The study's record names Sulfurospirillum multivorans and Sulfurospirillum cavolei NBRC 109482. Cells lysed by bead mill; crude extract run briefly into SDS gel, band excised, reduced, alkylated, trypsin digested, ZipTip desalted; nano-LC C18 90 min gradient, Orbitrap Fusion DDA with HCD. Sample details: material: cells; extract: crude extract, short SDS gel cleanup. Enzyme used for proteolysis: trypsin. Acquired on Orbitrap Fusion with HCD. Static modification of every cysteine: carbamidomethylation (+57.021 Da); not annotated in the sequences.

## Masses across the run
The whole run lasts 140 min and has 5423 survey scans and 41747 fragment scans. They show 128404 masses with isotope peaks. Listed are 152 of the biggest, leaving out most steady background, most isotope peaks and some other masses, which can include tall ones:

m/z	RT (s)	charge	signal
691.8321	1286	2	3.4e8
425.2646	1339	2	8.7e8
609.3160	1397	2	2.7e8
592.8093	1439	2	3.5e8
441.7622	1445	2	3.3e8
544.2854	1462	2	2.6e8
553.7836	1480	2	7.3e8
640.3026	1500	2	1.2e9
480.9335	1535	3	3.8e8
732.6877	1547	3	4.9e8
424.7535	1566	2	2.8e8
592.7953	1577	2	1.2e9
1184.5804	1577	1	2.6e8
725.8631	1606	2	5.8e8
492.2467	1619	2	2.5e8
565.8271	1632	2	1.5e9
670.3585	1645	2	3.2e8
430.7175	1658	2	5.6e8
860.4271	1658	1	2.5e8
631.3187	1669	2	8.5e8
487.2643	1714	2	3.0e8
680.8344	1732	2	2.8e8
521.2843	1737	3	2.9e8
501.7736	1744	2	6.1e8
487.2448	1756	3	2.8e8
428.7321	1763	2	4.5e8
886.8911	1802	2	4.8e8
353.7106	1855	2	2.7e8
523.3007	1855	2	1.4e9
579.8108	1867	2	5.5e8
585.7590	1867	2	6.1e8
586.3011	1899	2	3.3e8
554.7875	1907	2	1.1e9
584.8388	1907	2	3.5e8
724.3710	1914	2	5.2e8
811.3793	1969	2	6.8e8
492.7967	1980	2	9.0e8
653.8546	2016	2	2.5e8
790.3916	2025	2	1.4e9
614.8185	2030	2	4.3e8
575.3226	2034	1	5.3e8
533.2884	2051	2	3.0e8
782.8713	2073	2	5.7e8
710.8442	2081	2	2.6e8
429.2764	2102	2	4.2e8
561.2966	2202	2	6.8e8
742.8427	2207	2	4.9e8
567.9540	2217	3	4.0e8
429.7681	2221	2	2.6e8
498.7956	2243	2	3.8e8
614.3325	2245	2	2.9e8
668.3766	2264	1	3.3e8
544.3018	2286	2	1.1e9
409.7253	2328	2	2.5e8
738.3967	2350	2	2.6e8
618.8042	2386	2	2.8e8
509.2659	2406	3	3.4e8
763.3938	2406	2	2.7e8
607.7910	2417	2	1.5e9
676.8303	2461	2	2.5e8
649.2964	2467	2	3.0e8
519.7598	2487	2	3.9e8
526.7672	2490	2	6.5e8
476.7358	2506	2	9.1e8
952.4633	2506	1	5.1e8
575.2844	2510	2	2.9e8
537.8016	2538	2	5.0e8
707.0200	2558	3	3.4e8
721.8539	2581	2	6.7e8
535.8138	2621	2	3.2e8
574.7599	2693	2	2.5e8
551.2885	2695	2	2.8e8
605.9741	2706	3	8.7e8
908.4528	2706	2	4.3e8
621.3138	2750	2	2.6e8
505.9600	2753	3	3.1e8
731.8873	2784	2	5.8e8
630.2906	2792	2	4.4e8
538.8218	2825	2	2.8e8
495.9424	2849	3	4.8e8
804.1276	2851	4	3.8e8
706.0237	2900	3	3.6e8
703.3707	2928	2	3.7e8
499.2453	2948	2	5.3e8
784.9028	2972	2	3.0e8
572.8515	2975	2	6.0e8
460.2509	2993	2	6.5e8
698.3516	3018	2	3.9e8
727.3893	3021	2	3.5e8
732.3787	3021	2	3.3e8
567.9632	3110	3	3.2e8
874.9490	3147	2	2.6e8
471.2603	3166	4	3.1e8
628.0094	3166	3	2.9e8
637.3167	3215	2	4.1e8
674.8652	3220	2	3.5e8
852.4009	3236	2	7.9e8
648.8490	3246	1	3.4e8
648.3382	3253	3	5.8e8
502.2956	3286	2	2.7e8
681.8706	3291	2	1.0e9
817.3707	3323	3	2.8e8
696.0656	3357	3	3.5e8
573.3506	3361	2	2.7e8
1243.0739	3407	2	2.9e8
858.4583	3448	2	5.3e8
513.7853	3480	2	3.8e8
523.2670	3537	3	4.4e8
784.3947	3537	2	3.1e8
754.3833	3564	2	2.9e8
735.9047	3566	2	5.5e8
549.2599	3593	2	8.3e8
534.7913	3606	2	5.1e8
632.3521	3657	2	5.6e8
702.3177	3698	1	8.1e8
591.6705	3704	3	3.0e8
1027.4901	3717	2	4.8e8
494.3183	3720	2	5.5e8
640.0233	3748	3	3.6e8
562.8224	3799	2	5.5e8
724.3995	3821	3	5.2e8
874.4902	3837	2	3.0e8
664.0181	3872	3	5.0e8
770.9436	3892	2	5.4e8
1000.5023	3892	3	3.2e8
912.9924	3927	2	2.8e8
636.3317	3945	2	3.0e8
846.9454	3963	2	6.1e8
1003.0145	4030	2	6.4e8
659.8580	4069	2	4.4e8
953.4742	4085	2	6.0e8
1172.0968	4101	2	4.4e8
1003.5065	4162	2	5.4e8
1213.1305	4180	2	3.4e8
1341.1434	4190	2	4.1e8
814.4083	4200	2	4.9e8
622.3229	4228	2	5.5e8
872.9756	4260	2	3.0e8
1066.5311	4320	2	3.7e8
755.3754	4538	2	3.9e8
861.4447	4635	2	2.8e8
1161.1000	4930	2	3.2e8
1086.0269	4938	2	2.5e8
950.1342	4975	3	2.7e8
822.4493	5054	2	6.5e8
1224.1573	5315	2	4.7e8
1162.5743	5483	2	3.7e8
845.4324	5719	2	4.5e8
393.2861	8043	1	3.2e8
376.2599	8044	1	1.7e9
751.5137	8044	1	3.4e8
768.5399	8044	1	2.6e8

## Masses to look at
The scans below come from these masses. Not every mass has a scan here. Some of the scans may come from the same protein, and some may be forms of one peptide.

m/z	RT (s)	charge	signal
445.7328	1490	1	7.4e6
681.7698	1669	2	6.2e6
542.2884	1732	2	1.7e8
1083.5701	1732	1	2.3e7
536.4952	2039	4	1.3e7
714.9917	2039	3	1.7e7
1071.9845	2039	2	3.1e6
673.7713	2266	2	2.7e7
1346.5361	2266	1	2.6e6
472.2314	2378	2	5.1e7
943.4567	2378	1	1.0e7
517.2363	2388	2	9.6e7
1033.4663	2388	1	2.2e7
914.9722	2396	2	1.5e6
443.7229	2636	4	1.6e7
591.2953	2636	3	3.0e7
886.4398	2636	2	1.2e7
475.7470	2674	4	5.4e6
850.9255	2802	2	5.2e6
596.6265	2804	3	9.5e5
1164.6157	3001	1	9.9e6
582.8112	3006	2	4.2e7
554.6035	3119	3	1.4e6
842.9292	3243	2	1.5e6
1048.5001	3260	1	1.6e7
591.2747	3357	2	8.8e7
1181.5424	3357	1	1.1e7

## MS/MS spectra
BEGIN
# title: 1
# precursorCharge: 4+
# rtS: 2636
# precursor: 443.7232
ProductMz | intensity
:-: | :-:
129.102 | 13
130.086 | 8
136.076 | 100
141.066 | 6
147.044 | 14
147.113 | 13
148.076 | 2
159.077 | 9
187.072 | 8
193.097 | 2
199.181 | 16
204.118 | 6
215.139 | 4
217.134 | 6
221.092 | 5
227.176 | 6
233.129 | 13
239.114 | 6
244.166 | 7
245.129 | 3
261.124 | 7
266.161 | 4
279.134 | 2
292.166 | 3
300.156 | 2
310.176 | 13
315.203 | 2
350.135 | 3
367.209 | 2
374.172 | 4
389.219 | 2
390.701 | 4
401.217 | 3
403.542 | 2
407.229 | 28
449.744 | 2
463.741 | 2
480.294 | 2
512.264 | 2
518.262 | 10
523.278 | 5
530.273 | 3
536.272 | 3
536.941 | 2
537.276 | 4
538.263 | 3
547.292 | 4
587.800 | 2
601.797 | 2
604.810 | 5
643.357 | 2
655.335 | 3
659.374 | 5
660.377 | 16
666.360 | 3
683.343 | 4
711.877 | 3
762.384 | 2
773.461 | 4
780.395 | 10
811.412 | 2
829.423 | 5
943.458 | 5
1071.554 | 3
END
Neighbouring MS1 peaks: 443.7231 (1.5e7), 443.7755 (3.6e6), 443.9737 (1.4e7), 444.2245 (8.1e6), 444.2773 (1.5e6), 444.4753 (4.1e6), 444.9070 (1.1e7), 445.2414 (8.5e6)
Leading candidate: YGEITHKYPFEPYK
Chance of being right: 99%
Peak labels:
147.113,y1
310.176,y2
407.229,y3
204.118,y3²⁺
536.272,y4
683.343,y5
780.395,y6
390.701,y6²⁺
943.458,y7
1071.554,y8
604.810,y9²⁺
403.542,y9³⁺
655.335,y10²⁺
711.877,y11²⁺
536.941,y13³⁺
221.092,b2
350.135,b3
829.423,b7
129.102,y1-H2O
130.086,y1-NH3
292.166,y2-H2O
389.219,y3-H2O
518.262,y4-H2O
762.384,y6-H2O
811.412,b7-H2O
193.097,a2
159.077,int(GE-CO)
187.072,int(GE)
215.139,int(IT)
217.134,int(PF-CO)
233.129,int(YP-CO)
239.114,int(TH)
245.129,int(PF)
261.124,int(YP)
266.161,int(HK)
300.156,int(GEI)
367.209,int(THK)
374.172,int(PFE)
480.294,int(ITHK)
530.273,int(THKY)
136.076,Y immonium
Probably co-isolated: LLLTMAPK (2+, m/z 443.77): b2 227.176, y2 244.166, y3 315.203, y5 547.292, y6 660.377, y7 773.461

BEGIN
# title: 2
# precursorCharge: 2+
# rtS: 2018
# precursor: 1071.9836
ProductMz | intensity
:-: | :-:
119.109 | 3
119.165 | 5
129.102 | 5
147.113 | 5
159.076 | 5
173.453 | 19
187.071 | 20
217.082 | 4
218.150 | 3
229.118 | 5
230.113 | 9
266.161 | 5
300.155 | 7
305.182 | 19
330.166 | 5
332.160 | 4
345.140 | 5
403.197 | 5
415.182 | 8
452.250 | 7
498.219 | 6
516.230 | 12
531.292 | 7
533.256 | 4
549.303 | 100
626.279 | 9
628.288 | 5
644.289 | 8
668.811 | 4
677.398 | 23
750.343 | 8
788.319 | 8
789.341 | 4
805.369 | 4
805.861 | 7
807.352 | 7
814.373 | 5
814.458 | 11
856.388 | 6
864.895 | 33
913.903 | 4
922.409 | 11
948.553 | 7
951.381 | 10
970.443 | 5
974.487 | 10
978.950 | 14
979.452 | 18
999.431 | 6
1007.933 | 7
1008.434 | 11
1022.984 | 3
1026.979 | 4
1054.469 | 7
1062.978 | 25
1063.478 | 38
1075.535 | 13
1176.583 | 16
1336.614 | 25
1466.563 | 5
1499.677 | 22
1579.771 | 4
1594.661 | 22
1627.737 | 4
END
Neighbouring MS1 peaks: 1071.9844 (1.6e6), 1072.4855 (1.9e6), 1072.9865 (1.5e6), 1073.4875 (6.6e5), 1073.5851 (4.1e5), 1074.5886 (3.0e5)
Leading candidate: GELDTQYCTTCHKPFSAK
Chance of being right: 99%
Peak labels:
147.113,y1
218.150,y2
305.182,y3
452.250,y4
549.303,y5
677.398,y6
814.458,y7
974.487,y8
1075.535,y9
1176.583,y10
1336.614,y11
668.811,y11²⁺
1499.677,y12
750.343,y12²⁺
1627.737,y13
814.373,y13²⁺
864.895,y14²⁺
922.409,y15²⁺
978.950,y16²⁺
187.071,b2
300.155,b3
415.182,b4
516.230,b5
644.289,b6
807.352,b7
1466.563,b12
1594.661,b13
129.102,y1-H2O
531.292,y5-H2O
805.369,y13-H2O²⁺
805.861,y13-NH3²⁺
856.388,y14-NH3²⁺
913.903,y15-NH3²⁺
970.443,y16-NH3²⁺
498.219,b5-H2O
626.279,b6-H2O
789.341,b7-H2O
159.076,a2
1062.978,parent-H2O²⁺
1063.478,parent-NH3²⁺
217.082,int(DT)
229.118,int(LD)
230.113,int(TQ)
266.161,int(HK)
330.166,int(LDT)
332.160,int(PFS)
345.140,int(DTQ)
403.197,int(PFSA)
979.452,y16²⁺ iso1

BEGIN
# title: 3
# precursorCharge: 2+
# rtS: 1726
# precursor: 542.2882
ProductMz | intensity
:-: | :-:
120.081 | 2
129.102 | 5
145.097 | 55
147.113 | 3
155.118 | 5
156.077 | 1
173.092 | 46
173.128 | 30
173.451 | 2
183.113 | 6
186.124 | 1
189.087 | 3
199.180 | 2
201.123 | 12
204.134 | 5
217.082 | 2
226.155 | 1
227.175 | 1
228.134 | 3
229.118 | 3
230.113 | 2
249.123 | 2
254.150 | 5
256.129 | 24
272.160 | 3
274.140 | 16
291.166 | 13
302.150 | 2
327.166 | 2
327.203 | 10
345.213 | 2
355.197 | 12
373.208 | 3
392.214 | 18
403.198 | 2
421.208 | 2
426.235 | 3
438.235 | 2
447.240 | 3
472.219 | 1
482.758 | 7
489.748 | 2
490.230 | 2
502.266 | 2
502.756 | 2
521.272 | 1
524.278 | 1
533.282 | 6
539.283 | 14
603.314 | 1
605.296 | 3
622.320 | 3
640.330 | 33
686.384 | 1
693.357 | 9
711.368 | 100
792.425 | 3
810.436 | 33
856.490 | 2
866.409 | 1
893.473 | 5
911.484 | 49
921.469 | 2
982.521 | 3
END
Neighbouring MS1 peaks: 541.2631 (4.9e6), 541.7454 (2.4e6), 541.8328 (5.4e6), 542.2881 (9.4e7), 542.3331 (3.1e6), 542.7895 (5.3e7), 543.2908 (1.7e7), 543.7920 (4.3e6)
Leading candidate: TATVATFTSGK
Chance of being right: 99%
Peak labels:
147.113,y1
204.134,y2
291.166,y3
392.214,y4
539.283,y5
640.330,y6
711.368,y7
810.436,y8
911.484,y9
982.521,y10
173.092,b2
274.140,b3
373.208,b4
129.102,y1-H2O
186.124,y2-H2O
521.272,y5-H2O
622.320,y6-H2O
693.357,y7-H2O
792.425,y8-H2O
893.473,y9-H2O
447.240,y9-H2O²⁺
482.758,y10-H2O²⁺
256.129,b3-H2O
355.197,b4-H2O
426.235,b5-H2O
145.097,a2
345.213,a4
533.282,parent-H2O²⁺
173.128,int(TV-CO)
183.113,int(TV-H2O)
189.087,int(TS)
201.123,int(TV)
249.123,int(TF)
254.150,int(ATV-H2O)
272.160,int(ATV)
421.208,int(ATFT)
120.081,F immonium

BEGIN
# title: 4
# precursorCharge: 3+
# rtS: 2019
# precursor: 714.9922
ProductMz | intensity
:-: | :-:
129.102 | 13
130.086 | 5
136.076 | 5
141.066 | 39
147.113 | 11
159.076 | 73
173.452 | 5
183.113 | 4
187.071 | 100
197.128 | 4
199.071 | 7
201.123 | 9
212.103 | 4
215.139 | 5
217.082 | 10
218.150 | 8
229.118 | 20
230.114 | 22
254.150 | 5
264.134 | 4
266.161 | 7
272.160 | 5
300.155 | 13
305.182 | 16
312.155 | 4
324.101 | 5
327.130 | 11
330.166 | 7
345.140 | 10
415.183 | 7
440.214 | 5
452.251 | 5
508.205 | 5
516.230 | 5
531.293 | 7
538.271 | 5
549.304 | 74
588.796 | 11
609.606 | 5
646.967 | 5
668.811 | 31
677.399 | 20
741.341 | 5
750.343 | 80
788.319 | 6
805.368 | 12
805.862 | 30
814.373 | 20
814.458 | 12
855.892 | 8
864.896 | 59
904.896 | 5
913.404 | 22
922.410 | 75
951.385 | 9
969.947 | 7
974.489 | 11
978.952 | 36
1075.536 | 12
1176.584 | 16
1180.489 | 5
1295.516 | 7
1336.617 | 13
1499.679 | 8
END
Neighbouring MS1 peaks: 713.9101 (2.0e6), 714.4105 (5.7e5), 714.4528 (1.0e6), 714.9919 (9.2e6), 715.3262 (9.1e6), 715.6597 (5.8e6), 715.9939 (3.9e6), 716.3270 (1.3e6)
The same neutral mass as scan 2, at another charge and at about the same time. The peaks in common include scan 2's y11, y11²⁺, y12, y12²⁺, y13²⁺, y14²⁺, y15²⁺ and y16²⁺.
Leading candidate: GELDTQYCTTCHKPFSAK
Chance of being right: 99%
Peak labels:
147.113,y1
218.150,y2
305.182,y3
452.251,y4
549.304,y5
677.399,y6
814.458,y7
974.489,y8
1075.536,y9
538.271,y9²⁺
1176.584,y10
588.796,y10²⁺
1336.617,y11
668.811,y11²⁺
1499.679,y12
750.343,y12²⁺
814.373,y13²⁺
864.896,y14²⁺
922.410,y15²⁺
978.952,y16²⁺
187.071,b2
300.155,b3
415.183,b4
516.230,b5
129.102,y1-H2O
130.086,y1-NH3
201.123,y2-NH3
531.293,y5-H2O
741.341,y12-H2O²⁺
805.368,y13-H2O²⁺
805.862,y13-NH3²⁺
855.892,y14-H2O²⁺
913.404,y15-H2O²⁺
969.947,y16-H2O²⁺
159.076,a2
272.160,a3
199.071,int(DT-H2O)
212.103,int(TQ-H2O)
217.082,int(DT)
229.118,int(LD)
230.114,int(TQ)
266.161,int(HK)
312.155,int(LDT-H2O)
324.101,int(YC)
327.130,int(DTQ-H2O)
330.166,int(LDT)
345.140,int(DTQ)
508.205,int(DTQY)
136.076,Y immonium

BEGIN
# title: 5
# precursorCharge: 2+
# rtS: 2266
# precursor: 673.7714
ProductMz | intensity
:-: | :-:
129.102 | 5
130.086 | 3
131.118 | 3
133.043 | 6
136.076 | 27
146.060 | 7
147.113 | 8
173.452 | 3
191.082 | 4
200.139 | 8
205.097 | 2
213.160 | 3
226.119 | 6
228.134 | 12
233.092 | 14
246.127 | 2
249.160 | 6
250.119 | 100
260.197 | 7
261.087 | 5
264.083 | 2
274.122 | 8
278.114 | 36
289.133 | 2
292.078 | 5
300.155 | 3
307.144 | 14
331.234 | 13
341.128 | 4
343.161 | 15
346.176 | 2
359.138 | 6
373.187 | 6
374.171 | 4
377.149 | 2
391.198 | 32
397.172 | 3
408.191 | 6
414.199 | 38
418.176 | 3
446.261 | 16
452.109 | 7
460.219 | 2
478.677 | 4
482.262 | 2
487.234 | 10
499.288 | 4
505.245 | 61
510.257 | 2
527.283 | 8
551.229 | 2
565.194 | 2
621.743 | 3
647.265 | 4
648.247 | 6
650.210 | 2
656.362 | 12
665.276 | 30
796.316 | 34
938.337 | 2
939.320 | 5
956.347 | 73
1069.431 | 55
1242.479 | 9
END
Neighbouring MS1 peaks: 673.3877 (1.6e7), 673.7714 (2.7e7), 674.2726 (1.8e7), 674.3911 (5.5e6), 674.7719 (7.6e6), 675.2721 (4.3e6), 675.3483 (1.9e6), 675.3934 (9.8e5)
Leading candidate: NYLCMCPTCK
Chance of being right: 99%
Peak labels:
147.113,y1
307.144,y2
408.191,y3
505.245,y4
665.276,y5
796.316,y6
956.347,y7
478.677,y7²⁺
1069.431,y8
278.114,b2
391.198,b3
551.229,b4
129.102,y1-H2O
130.086,y1-NH3
289.133,y2-H2O
487.234,y4-H2O
647.265,y5-H2O
648.247,y5-NH3
938.337,y7-H2O
939.320,y7-NH3
261.087,b2-NH3
373.187,b3-H2O
374.171,b3-NH3
250.119,a2
246.127,int(LC-CO)
264.083,int(CM-CO)
274.122,int(LC)
292.078,int(CM)
341.128,int(CPT-H2O)
359.138,int(CPT)
452.109,int(CMC)
565.194,int(LCMC)
133.043,C(cam) immonium
136.076,Y immonium

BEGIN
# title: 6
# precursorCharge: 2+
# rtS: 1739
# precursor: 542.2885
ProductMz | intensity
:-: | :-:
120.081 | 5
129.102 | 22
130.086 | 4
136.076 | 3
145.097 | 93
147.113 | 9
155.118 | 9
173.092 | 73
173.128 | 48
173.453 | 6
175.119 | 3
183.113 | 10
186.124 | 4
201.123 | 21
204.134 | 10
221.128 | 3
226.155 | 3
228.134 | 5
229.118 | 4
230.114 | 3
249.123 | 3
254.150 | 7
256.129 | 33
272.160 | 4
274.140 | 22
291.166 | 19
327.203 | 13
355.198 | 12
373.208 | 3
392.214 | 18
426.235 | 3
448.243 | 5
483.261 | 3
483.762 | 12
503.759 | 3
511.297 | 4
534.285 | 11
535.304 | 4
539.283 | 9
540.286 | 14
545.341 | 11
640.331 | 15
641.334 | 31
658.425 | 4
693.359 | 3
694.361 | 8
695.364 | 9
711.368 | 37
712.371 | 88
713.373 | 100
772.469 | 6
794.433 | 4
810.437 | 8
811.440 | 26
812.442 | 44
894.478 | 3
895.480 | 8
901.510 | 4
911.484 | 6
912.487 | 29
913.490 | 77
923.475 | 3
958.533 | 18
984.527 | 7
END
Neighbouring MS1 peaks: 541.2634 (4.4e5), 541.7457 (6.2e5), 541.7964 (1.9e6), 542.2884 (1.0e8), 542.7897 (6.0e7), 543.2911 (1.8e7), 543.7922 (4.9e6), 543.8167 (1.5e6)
The same precursor as scan 3 and at about the same time. The peaks in common include that scan's y2, y3, y4, y5, y6, y7, y8 and y9.
Leading candidate: TATVATFTSGK
Chance of being right: 99%
Peak labels:
147.113,y1
204.134,y2
291.166,y3
392.214,y4
539.283,y5
640.331,y6
711.368,y7
810.437,y8
911.484,y9
173.092,b2
274.140,b3
373.208,b4
129.102,y1-H2O
130.086,y1-NH3
186.124,y2-H2O
693.359,y7-H2O
256.129,b3-H2O
355.198,b4-H2O
426.235,b5-H2O
145.097,a2
254.150,int(ATV-H2O)
272.160,int(ATV)
120.081,F immonium

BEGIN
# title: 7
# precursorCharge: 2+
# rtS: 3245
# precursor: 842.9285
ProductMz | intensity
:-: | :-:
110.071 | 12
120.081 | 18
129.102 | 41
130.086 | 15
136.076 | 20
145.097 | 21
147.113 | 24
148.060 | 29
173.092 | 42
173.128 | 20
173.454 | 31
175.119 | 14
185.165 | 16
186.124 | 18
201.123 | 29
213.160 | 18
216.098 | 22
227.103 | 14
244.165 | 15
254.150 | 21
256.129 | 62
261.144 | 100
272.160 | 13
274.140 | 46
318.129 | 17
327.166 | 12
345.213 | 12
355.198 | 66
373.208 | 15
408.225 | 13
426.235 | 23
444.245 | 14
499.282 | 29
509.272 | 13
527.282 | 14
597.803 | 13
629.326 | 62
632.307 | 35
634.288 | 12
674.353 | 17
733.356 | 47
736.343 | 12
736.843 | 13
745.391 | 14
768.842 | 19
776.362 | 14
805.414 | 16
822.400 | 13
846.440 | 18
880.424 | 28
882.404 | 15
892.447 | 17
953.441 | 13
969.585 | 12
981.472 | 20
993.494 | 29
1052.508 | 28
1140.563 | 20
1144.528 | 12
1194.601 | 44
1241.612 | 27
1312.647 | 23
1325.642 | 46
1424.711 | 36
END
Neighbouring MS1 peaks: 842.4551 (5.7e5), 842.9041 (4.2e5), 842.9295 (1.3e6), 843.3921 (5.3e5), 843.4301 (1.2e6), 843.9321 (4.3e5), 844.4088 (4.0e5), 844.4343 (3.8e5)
Relative to scan 6, this peptide measures about 601.28 Da heavier. The peaks in common include that scan's b2, b3 and b4. Shifted by that mass: that scan's y2 to 805.414 (y7 here), y3 to 892.447 (y8 here), y4 to 993.494 (y9 here), y5 to 1140.563 (y10 here), y6 to 1241.612 (y11 here).
Leading candidate: TATVATFTSGKEMVIE
Chance of being right: 99%
Peak labels:
148.060,y1
261.144,y2
805.414,y7
892.447,y8
993.494,y9
1140.563,y10
1241.612,y11
1312.647,y12
173.092,b2
274.140,b3
373.208,b4
444.245,b5
1194.601,b12
597.803,b12²⁺
1325.642,b13
1424.711,b14
256.129,b3-H2O
355.198,b4-H2O
426.235,b5-H2O
527.282,b6-H2O
674.353,b7-H2O
145.097,a2
345.213,a4
173.128,int(TV-CO)
185.165,int(VI-CO)
186.124,int(GK)
201.123,int(TV)
213.160,int(VI)
254.150,int(ATV-H2O)
272.160,int(ATV)
120.081,F immonium

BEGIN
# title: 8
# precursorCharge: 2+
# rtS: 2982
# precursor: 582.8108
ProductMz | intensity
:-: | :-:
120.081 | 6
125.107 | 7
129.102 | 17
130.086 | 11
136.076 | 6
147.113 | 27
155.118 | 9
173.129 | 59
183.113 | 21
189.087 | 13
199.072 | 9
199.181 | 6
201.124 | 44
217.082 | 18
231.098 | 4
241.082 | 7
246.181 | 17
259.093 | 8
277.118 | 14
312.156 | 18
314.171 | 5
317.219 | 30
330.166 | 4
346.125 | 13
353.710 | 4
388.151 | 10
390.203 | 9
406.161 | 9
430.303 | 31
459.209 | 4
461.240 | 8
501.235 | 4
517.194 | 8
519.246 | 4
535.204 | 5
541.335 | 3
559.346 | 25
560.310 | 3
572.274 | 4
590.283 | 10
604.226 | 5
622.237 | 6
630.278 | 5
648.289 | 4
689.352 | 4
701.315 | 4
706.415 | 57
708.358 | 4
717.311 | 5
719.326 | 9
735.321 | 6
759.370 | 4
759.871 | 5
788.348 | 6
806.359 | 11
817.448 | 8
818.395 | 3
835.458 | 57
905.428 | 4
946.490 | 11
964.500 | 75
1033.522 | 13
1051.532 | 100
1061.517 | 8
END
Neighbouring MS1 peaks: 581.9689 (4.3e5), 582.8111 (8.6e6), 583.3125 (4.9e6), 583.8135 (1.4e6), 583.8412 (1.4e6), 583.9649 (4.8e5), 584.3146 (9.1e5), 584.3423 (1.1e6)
Leading candidate: LSEEFELAVK
Chance of being right: 99%
Peak labels:
147.113,y1
246.181,y2
317.219,y3
430.303,y4
559.346,y5
706.415,y6
353.710,y6²⁺
835.458,y7
964.500,y8
1051.532,y9
201.124,b2
330.166,b3
459.209,b4
735.321,b6
129.102,y1-H2O
130.086,y1-NH3
541.335,y5-H2O
817.448,y7-H2O
946.490,y8-H2O
1033.522,y9-H2O
183.113,b2-H2O
312.156,b3-H2O
717.311,b6-H2O
173.129,a2
189.087,int(SE-CO)
199.072,int(SE-H2O)
217.082,int(SE)
231.098,int(EE-CO)
241.082,int(EE-H2O)
259.093,int(EE)
277.118,int(EF)
314.171,int(ELA)
346.125,int(SEE)
388.151,int(EEF-H2O)
390.203,int(FEL)
406.161,int(EEF)
461.240,int(FELA)
519.246,int(EFEL)
535.204,int(EEFE)
120.081,F immonium

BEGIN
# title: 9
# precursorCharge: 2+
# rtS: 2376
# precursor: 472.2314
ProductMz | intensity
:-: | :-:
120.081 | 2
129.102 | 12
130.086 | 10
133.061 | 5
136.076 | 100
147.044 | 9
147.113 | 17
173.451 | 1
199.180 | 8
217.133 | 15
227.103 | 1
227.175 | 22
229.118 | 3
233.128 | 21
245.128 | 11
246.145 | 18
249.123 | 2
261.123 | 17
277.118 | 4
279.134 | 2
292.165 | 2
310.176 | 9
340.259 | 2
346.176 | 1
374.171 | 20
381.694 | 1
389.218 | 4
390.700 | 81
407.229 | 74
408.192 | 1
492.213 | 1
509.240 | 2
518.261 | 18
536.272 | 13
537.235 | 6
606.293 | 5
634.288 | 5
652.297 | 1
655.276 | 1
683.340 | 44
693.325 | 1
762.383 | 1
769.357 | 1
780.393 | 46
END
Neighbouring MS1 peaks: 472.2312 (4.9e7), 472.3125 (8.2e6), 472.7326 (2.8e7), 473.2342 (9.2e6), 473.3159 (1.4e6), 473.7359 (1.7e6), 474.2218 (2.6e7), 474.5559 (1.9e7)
Relative to scan 1, the neutral mass is about 828.42 Da lighter. The peaks in common include scan 1's y1, y2, y3, y4, y5, y6 and y6²⁺.
Leading candidate: YPFEPYK
Chance of being right: 99%
Peak labels:
147.113,y1
310.176,y2
407.229,y3
536.272,y4
683.340,y5
780.393,y6
390.700,y6²⁺
261.123,b2
408.192,b3
537.235,b4
634.288,b5
129.102,y1-H2O
130.086,y1-NH3
292.165,y2-H2O
389.218,y3-H2O
518.261,y4-H2O
762.383,y6-H2O
381.694,y6-H2O²⁺
233.128,a2
509.240,a4
606.293,a5
217.133,int(PF-CO)
227.103,int(EP)
245.128,int(PF)
249.123,int(FE-CO)
277.118,int(FE)
374.171,int(PFE)
120.081,F immonium
136.076,Y immonium

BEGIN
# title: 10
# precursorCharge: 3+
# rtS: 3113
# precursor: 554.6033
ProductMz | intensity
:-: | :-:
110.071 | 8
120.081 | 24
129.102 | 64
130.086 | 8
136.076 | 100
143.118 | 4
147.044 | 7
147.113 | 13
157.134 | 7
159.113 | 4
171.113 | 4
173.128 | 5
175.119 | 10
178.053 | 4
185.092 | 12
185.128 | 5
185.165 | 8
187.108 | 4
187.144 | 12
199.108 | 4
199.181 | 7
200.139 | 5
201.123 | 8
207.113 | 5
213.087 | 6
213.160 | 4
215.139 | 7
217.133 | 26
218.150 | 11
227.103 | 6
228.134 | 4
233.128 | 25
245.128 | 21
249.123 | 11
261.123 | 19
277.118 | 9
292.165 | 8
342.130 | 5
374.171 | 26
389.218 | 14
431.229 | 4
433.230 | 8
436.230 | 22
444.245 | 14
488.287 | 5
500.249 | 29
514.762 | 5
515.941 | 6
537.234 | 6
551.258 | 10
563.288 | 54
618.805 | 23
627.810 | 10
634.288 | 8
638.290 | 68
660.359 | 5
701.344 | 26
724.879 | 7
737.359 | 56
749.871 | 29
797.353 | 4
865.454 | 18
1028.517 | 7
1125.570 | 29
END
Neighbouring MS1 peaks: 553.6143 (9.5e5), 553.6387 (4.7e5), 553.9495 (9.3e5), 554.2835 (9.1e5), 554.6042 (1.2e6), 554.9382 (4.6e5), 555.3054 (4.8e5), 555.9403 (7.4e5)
Against scan 9, this peptide measures about 718.34 Da heavier. Recurring here: that scan's b2, b4 and b5. Moved by the same mass, divided by the ion's charge: that scan's y1 to 865.454 (y7 here), y2 to 1028.517 (y8 here), y3 to 1125.570 (y9 here), y6²⁺ to 749.871 (y12²⁺ here).
Leading candidate: YPFEPYKVSDNFR
Chance of being right: 99%
Peak labels:
175.119,y1
436.230,y3
551.258,y4
638.290,y5
737.359,y6
865.454,y7
433.230,y7²⁺
1028.517,y8
514.762,y8²⁺
1125.570,y9
563.288,y9²⁺
627.810,y10²⁺
701.344,y11²⁺
749.871,y12²⁺
500.249,y12³⁺
261.123,b2
537.234,b4
634.288,b5
797.353,b6
618.805,y10-H2O²⁺
233.128,a2
159.113,int(VS-CO)
187.108,int(VS)
199.108,int(EP-CO)
217.133,int(PF-CO)
227.103,int(EP)
245.128,int(PF)
249.123,int(FE-CO)
277.118,int(FE)
292.165,int(YK)
374.171,int(PFE)
389.218,int(PYK)
488.287,int(PYKV)
120.081,F immonium
136.076,Y immonium

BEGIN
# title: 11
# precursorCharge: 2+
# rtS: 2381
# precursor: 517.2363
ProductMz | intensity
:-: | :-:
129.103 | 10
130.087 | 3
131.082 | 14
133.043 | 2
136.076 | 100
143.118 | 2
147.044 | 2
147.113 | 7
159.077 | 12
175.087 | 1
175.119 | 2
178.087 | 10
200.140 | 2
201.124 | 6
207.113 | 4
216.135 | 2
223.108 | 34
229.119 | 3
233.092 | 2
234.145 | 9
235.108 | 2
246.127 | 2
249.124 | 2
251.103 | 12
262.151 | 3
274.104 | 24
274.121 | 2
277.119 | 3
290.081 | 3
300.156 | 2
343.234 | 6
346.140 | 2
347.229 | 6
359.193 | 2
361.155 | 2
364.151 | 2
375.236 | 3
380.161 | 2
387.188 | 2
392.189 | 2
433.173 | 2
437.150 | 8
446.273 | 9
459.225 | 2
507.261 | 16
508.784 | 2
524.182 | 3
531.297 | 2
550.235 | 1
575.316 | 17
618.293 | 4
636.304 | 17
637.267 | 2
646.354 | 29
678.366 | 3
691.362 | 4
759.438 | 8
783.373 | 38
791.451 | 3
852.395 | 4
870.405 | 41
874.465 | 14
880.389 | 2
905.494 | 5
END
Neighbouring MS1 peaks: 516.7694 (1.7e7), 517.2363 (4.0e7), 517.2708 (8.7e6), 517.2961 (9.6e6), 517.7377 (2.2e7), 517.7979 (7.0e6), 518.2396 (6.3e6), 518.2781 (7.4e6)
Leading candidate: YSFECLSK
Chance of being right: 99%
Peak labels:
147.113,y1
234.145,y2
347.229,y3
507.261,y4
636.304,y5
783.373,y6
392.189,y6²⁺
870.405,y7
251.103,b2
129.103,y1-H2O
130.087,y1-NH3
216.135,y2-H2O
618.293,y5-H2O
852.395,y7-H2O
233.092,b2-H2O
380.161,b3-H2O
223.108,a2
201.124,int(LS)
207.113,int(SF-CO)
235.108,int(SF)
246.127,int(CL-CO)
249.124,int(FE-CO)
274.121,int(CL)
277.119,int(FE)
290.081,int(EC)
346.140,int(SFE-H2O)
361.155,int(CLS)
364.151,int(SFE)
437.150,int(FEC)
524.182,int(SFEC)
550.235,int(FECL)
133.043,C(cam) immonium
136.076,Y immonium

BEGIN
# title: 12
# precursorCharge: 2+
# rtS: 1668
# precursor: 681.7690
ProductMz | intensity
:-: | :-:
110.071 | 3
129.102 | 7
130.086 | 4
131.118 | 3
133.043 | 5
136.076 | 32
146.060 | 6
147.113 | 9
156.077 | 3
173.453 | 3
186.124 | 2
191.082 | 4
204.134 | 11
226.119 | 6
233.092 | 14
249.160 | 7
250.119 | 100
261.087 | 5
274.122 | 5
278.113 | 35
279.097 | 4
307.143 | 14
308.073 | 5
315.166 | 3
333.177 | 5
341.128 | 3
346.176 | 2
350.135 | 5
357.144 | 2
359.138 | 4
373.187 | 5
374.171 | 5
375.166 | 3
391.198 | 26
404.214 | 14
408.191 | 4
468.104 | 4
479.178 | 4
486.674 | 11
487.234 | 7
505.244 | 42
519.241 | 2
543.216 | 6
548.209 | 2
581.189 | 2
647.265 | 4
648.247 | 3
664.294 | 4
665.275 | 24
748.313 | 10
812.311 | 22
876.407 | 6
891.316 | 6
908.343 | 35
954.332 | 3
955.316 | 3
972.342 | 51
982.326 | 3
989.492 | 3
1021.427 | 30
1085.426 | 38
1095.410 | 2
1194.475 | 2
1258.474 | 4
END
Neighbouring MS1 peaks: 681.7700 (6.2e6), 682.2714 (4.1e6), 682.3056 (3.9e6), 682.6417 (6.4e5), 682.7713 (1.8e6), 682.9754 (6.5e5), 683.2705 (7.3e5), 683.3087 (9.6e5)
Against scan 5, the neutral mass is about 16.00 Da heavier. Shared peaks include that scan's b2, b3, y1, y2, y3, y4 and y5. Moved by the same mass, divided by the ion's charge: that scan's y6 to 812.311, y7 to 972.342, y7²⁺ to 486.674, y8 to 1085.426.
Leading candidate: NYLCM[Oxidation]CPTCK
Chance of being right: 99%
Peak labels:
147.113,y1
307.143,y2
408.191,y3
505.244,y4
665.275,y5
812.311,y6
972.342,y7
486.674,y7²⁺
1085.426,y8
543.216,y8²⁺
278.113,b2
391.198,b3
129.102,y1-H2O
130.086,y1-NH3
487.234,y4-H2O
647.265,y5-H2O
648.247,y5-NH3
748.313,y6-CH4SO
908.343,y7-CH4SO
954.332,y7-H2O
955.316,y7-NH3
1021.427,y8-CH4SO
261.087,b2-NH3
373.187,b3-H2O
374.171,b3-NH3
250.119,a2
274.122,int(LC)
308.073,int(CM[Oxidation])
341.128,int(CPT-H2O)
359.138,int(CPT)
468.104,int(CM[Oxidation]C)
581.189,int(LCM[Oxidation]C)
133.043,C(cam) immonium
136.076,Y immonium

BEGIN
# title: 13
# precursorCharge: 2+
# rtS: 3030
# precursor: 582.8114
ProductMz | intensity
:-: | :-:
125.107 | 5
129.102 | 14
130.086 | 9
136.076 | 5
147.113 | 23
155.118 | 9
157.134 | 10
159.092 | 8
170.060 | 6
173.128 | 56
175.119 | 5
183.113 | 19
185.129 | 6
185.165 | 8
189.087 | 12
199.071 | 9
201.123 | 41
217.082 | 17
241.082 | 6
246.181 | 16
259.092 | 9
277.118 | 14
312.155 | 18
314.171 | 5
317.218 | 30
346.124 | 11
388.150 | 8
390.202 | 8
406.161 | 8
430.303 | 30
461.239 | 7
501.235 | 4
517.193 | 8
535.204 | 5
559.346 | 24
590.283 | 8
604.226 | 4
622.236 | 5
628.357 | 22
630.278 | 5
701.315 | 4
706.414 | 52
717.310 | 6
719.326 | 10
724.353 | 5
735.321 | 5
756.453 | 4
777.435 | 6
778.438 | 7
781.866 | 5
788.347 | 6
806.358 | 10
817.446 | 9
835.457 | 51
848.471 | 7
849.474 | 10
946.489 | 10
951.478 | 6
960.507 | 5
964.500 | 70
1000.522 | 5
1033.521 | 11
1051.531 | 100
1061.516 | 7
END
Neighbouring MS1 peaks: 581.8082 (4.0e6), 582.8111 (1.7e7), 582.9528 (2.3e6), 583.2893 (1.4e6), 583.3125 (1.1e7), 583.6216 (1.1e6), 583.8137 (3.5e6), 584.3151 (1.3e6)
The same precursor as scan 8. Recurring here: scan 8's y2, y3, y4, y5, y6, y7, y8 and y9.
Leading candidate: LSEEFELAVK
Chance of being right: 99%
Peak labels:
147.113,y1
246.181,y2
317.218,y3
430.303,y4
559.346,y5
706.414,y6
835.457,y7
964.500,y8
1051.531,y9
201.123,b2
735.321,b6
129.102,y1-H2O
130.086,y1-NH3
817.446,y7-H2O
946.489,y8-H2O
1033.521,y9-H2O
183.113,b2-H2O
312.155,b3-H2O
717.310,b6-H2O
173.128,a2
157.134,int(LA-CO)
185.129,int(LA)
189.087,int(SE-CO)
199.071,int(SE-H2O)
217.082,int(SE)
241.082,int(EE-H2O)
259.092,int(EE)
277.118,int(EF)
314.171,int(ELA)
346.124,int(SEE)
388.150,int(EEF-H2O)
390.202,int(FEL)
406.161,int(EEF)
461.239,int(FELA)
535.204,int(EEFE)

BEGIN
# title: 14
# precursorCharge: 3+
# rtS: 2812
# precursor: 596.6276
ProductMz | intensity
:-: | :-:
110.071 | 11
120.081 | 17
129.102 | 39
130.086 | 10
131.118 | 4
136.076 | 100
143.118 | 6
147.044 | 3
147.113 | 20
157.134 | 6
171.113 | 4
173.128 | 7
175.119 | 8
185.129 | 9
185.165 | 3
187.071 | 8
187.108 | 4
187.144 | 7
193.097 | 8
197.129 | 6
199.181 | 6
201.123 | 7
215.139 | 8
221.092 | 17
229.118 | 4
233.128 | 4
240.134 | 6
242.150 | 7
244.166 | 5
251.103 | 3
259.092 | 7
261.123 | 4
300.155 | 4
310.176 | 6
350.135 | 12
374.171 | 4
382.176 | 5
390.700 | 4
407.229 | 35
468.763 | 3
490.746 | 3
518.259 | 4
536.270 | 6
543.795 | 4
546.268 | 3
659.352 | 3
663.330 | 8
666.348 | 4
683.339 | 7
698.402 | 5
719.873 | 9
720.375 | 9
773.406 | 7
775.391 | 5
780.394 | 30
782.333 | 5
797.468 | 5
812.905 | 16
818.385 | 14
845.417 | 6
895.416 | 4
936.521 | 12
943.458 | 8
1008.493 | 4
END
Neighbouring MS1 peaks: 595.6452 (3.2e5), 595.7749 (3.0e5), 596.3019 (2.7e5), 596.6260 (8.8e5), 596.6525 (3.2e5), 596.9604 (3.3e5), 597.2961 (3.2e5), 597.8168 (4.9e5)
Relative to scan 1, the neutral mass is about 16.00 Da heavier. The peaks in common include that scan's y1, y2, y3, y4, y5, y6, y6²⁺ and y7. Moved by the same mass, divided by the ion's charge: scan 1's b7 to 845.417, y10²⁺ to 663.330, y11²⁺ to 719.873.
Leading candidate: YGEITH[Oxidation]KYPFEPYK
Chance of being right: 70%
Lower-ranked matches: something else, probability 30%
Peak labels:
147.113,y1
310.176,y2
407.229,y3
536.270,y4
683.339,y5
780.394,y6
390.700,y6²⁺
943.458,y7
663.330,y10²⁺
719.873,y11²⁺
812.905,y13²⁺
221.092,b2
350.135,b3
845.417,b7
129.102,y1-H2O
130.086,y1-NH3
518.259,y4-H2O
775.391,y12-H2O²⁺
193.097,a2
187.071,int(GE)
187.144,int(IT-CO)
197.129,int(IT-H2O)
215.139,int(IT)
233.128,int(YP-CO)
261.123,int(YP)
300.155,int(GEI)
374.171,int(PFE)
546.268,int(TH[Oxidation]KY)
110.071,H immonium
120.081,F immonium
136.076,Y immonium
720.375,y11²⁺ iso1

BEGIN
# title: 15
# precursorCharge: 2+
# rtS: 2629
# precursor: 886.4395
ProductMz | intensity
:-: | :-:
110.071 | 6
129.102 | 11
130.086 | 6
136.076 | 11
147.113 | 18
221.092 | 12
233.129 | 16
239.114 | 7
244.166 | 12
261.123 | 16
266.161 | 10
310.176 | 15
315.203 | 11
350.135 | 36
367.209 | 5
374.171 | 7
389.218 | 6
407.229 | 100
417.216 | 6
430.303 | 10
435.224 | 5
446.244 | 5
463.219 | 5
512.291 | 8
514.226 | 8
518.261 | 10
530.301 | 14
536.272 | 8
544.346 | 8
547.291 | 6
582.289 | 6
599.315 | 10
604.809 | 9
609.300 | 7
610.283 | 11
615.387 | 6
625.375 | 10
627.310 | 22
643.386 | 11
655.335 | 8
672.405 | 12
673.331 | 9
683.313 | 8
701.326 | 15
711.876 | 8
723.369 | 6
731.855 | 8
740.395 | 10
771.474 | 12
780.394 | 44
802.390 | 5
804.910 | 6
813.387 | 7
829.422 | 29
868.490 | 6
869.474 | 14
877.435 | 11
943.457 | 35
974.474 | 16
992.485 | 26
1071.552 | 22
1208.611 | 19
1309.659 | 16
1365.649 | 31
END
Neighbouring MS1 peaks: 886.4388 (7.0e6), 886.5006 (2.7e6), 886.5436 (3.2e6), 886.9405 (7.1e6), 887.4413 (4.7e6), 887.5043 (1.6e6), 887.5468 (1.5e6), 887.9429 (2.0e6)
Same neutral mass as scan 1, in a different charge state and at about the same time. The peaks in common include scan 1's y3, y4, y6, y7, y8, y9²⁺, y10²⁺ and y11²⁺.
Leading candidate: YGEITHKYPFEPYK
Chance of being right: 99%
Peak labels:
147.113,y1
310.176,y2
407.229,y3
536.272,y4
780.394,y6
943.457,y7
1071.552,y8
1208.611,y9
604.809,y9²⁺
1309.659,y10
655.335,y10²⁺
711.876,y11²⁺
804.910,y13²⁺
221.092,b2
350.135,b3
463.219,b4
701.326,b6
829.422,b7
992.485,b8
1365.649,b11
731.855,b12²⁺
813.387,b13²⁺
129.102,y1-H2O
130.086,y1-NH3
389.218,y3-H2O
518.261,y4-H2O
683.313,b6-H2O
974.474,b8-H2O
435.224,a4
673.331,a6
877.435,parent-H2O²⁺
233.129,int(YP-CO)
239.114,int(TH)
261.123,int(YP)
266.161,int(HK)
367.209,int(THK)
374.171,int(PFE)
110.071,H immonium
136.076,Y immonium

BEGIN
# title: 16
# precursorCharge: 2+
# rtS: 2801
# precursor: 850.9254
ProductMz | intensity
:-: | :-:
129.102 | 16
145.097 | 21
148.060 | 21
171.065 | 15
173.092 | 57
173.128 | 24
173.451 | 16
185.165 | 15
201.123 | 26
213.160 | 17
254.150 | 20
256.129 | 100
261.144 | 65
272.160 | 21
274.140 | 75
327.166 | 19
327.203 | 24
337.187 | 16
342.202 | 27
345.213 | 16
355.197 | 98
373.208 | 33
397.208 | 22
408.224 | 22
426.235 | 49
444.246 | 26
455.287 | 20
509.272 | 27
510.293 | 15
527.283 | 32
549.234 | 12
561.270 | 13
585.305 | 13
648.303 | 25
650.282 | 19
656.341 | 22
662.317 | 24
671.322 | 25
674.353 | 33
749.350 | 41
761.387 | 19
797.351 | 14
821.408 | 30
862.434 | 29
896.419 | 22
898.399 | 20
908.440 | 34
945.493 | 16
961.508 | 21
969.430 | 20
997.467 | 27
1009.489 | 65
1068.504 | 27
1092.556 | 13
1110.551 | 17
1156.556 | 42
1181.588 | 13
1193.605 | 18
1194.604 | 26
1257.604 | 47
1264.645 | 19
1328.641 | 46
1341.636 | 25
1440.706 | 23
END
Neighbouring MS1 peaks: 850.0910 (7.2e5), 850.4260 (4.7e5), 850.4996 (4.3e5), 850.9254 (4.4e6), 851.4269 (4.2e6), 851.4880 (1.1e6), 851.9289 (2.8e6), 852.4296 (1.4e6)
Against scan 7, the neutral mass is about 15.99 Da heavier. Recurring here: that scan's b2, b3, b4, b5, b12, y1 and y2. Shifted by that mass: that scan's b13 to 1341.636, b14 to 1440.706, y7 to 821.408, y8 to 908.440, y9 to 1009.489.
Leading candidate: TATVATFTSGKEM[Oxidation]VIE
Chance of being right: 99%
Peak labels:
148.060,y1
261.144,y2
821.408,y7
908.440,y8
1009.489,y9
1156.556,y10
1257.604,y11
1328.641,y12
173.092,b2
274.140,b3
373.208,b4
444.246,b5
1194.604,b12
1341.636,b13
671.322,b13²⁺
1440.706,b14
342.202,y3-H2O
945.493,y9-CH4SO
1092.556,y10-CH4SO
1193.605,y11-CH4SO
1264.645,y12-CH4SO
256.129,b3-H2O
355.197,b4-H2O
426.235,b5-H2O
527.283,b6-H2O
674.353,b7-H2O
862.434,b9-H2O
662.317,b13-H2O²⁺
145.097,a2
345.213,a4
173.128,int(TV-CO)
185.165,int(VI-CO)
201.123,int(TV)
213.160,int(VI)
254.150,int(ATV-H2O)
272.160,int(ATV)

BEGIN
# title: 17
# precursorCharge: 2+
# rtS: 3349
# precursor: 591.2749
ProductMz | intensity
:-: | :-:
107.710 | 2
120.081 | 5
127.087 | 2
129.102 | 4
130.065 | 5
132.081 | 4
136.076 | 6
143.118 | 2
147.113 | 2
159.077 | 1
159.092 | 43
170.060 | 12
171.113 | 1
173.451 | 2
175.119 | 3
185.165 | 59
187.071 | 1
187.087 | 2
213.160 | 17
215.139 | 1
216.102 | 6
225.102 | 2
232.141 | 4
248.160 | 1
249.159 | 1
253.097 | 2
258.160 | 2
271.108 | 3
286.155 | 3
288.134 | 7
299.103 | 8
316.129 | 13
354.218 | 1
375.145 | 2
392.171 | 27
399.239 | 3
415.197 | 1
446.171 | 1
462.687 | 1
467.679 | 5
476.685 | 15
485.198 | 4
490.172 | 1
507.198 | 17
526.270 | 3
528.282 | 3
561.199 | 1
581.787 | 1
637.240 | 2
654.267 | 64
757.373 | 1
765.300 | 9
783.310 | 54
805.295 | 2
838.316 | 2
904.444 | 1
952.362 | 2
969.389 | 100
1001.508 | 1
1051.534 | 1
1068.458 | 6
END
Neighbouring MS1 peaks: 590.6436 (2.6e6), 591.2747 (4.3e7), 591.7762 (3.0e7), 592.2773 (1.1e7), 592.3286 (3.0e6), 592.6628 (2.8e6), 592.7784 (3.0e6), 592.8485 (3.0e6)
Leading candidate: LVWEFDCGR
Chance of being right: 99%
Peak labels:
175.119,y1
232.141,y2
392.171,y3
507.198,y4
654.267,y5
783.310,y6
969.389,y7
485.198,y7²⁺
1068.458,y8
213.160,b2
399.239,b3
528.282,b4
375.145,y3-NH3
490.172,y4-NH3
637.240,y5-NH3
765.300,y6-H2O
952.362,y7-NH3
476.685,y7-NH3²⁺
185.165,a2
258.160,int(VW-CO)
286.155,int(VW)
288.134,int(WE-CO)
316.129,int(WE)
415.197,int(VWE)
120.081,F immonium
159.092,W immonium

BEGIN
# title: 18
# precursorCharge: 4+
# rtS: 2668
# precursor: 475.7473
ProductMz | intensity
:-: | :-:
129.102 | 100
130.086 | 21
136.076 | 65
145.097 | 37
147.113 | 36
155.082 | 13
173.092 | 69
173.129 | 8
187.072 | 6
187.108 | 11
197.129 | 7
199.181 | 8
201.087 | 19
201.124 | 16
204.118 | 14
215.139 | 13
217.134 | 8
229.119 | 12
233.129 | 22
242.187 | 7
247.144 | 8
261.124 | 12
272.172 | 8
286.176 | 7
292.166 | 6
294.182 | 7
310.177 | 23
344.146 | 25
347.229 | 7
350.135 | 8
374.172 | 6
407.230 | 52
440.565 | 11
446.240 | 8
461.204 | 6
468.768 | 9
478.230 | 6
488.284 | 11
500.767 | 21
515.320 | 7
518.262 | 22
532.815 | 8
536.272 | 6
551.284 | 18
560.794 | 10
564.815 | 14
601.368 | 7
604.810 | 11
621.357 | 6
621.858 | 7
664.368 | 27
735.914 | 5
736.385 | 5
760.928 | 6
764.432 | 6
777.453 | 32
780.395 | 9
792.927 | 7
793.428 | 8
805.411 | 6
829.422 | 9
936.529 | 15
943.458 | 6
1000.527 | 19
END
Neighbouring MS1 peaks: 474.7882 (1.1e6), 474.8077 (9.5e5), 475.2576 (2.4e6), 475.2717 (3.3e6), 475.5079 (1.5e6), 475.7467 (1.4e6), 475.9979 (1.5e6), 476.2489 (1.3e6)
Relative to scan 15, this peptide measures about 128.10 Da heavier. Recurring here: scan 15's y1, y2, y3, y4, y6, y7 and y9²⁺. Shifted by that mass: that scan's b3 to 478.230 (b4 here), b6 to 829.422 (b7 here).
Leading candidate: KYGEITHKYPFEPYK
Chance of being right: 99%
Peak labels:
147.113,y1
310.177,y2
407.230,y3
204.118,y3²⁺
536.272,y4
780.395,y6
943.458,y7
604.810,y9²⁺
292.166,b2
478.230,b4
829.422,b7
560.794,b9²⁺
129.102,y1-H2O
130.086,y1-NH3
518.262,y4-H2O
461.204,b4-NH3
350.135,int(YGE)
374.172,int(PFE)
136.076,Y immonium

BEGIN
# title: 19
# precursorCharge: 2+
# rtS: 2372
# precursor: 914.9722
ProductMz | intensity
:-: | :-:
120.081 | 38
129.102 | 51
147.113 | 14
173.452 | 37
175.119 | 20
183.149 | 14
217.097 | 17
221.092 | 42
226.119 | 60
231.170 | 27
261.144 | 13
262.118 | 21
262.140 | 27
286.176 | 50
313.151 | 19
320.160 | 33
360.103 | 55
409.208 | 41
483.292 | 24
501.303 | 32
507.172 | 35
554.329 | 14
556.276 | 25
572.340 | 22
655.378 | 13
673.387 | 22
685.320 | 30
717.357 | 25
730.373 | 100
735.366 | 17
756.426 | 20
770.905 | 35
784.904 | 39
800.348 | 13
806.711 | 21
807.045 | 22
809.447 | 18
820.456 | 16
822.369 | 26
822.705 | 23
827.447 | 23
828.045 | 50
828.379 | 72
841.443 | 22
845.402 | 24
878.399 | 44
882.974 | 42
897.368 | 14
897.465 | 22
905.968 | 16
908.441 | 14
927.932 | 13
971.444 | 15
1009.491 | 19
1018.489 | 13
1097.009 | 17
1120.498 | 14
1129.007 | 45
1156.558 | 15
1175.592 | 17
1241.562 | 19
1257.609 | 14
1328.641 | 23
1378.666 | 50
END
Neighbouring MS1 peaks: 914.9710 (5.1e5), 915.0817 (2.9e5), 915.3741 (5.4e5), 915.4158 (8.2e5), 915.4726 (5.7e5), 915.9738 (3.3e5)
Relative to scan 16, this peptide measures about 128.09 Da heavier. The peaks in common include that scan's y2, y8, y9, y10, y11 and y12. Shifted by that mass, divided by the ion's charge: that scan's b4 to 501.303 (b5 here), b5 to 572.340 (b6 here), b13²⁺ to 735.366 (b14²⁺ here).
Leading candidate: KTATVATFTSGKEM[Oxidation]VIE
Chance of being right: 99%
Peak labels:
261.144,y2
908.441,y8
1009.491,y9
1156.558,y10
1257.609,y11
1328.641,y12
501.303,b5
572.340,b6
673.387,b7
820.456,b8
735.366,b14²⁺
784.904,b15²⁺
841.443,b16²⁺
483.292,b5-H2O
554.329,b6-H2O
655.378,b7-H2O
882.974,parent-CH4SO²⁺
905.968,parent-H2O²⁺
320.160,int(ATF)
120.081,F immonium

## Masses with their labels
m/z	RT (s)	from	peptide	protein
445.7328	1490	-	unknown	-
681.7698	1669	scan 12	NYLCM[Oxidation]CPTCK	hyfH
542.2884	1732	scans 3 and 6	TATVATFTSGK	hyfH
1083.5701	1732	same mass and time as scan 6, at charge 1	TATVATFTSGK	hyfH
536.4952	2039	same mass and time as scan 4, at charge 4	GELDTQYCTTCHKPFSAK	hyfH
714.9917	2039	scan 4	GELDTQYCTTCHKPFSAK	hyfH
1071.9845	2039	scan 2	GELDTQYCTTCHKPFSAK	hyfH
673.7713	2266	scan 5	NYLCMCPTCK	hyfH
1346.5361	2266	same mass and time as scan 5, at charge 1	NYLCMCPTCK	hyfH
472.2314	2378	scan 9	YPFEPYK	hyfH
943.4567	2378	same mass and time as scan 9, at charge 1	YPFEPYK	hyfH
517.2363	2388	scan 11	YSFECLSK	hyfH
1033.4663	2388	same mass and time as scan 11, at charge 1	YSFECLSK	hyfH
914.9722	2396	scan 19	KTATVATFTSGKEM[Oxidation]VIE	hyfH
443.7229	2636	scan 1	YGEITHKYPFEPYK	hyfH
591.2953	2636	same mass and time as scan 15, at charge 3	YGEITHKYPFEPYK	hyfH
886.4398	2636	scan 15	YGEITHKYPFEPYK	hyfH
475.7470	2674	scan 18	KYGEITHKYPFEPYK	hyfH
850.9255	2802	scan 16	TATVATFTSGKEM[Oxidation]VIE	hyfH
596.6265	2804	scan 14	YGEITH[Oxidation]KYPFEPYK (uncertain)	hyfH, if the peptide is right
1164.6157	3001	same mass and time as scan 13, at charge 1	LSEEFELAVK	hyfH
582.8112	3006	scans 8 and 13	LSEEFELAVK	hyfH
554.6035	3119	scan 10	YPFEPYKVSDNFR	hyfH
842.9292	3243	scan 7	TATVATFTSGKEMVIE	hyfH
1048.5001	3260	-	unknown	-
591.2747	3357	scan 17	LVWEFDCGR	hyfH
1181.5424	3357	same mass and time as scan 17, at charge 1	LVWEFDCGR	hyfH

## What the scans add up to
- Scans 1, 2, 3, 4, 5, 6, 7, 8, 9, 10, 11, 12, 13, 15, 16, 17, 18 and 19: 12 peptides of Hydrogenase-4 component H (hyfH, A0AA86E0E2). These scans cover residues 10-30, 66-74, 92-101, 111-128, 133-140 and 153-179 of its 179 residues. Scan 14 may belong here too.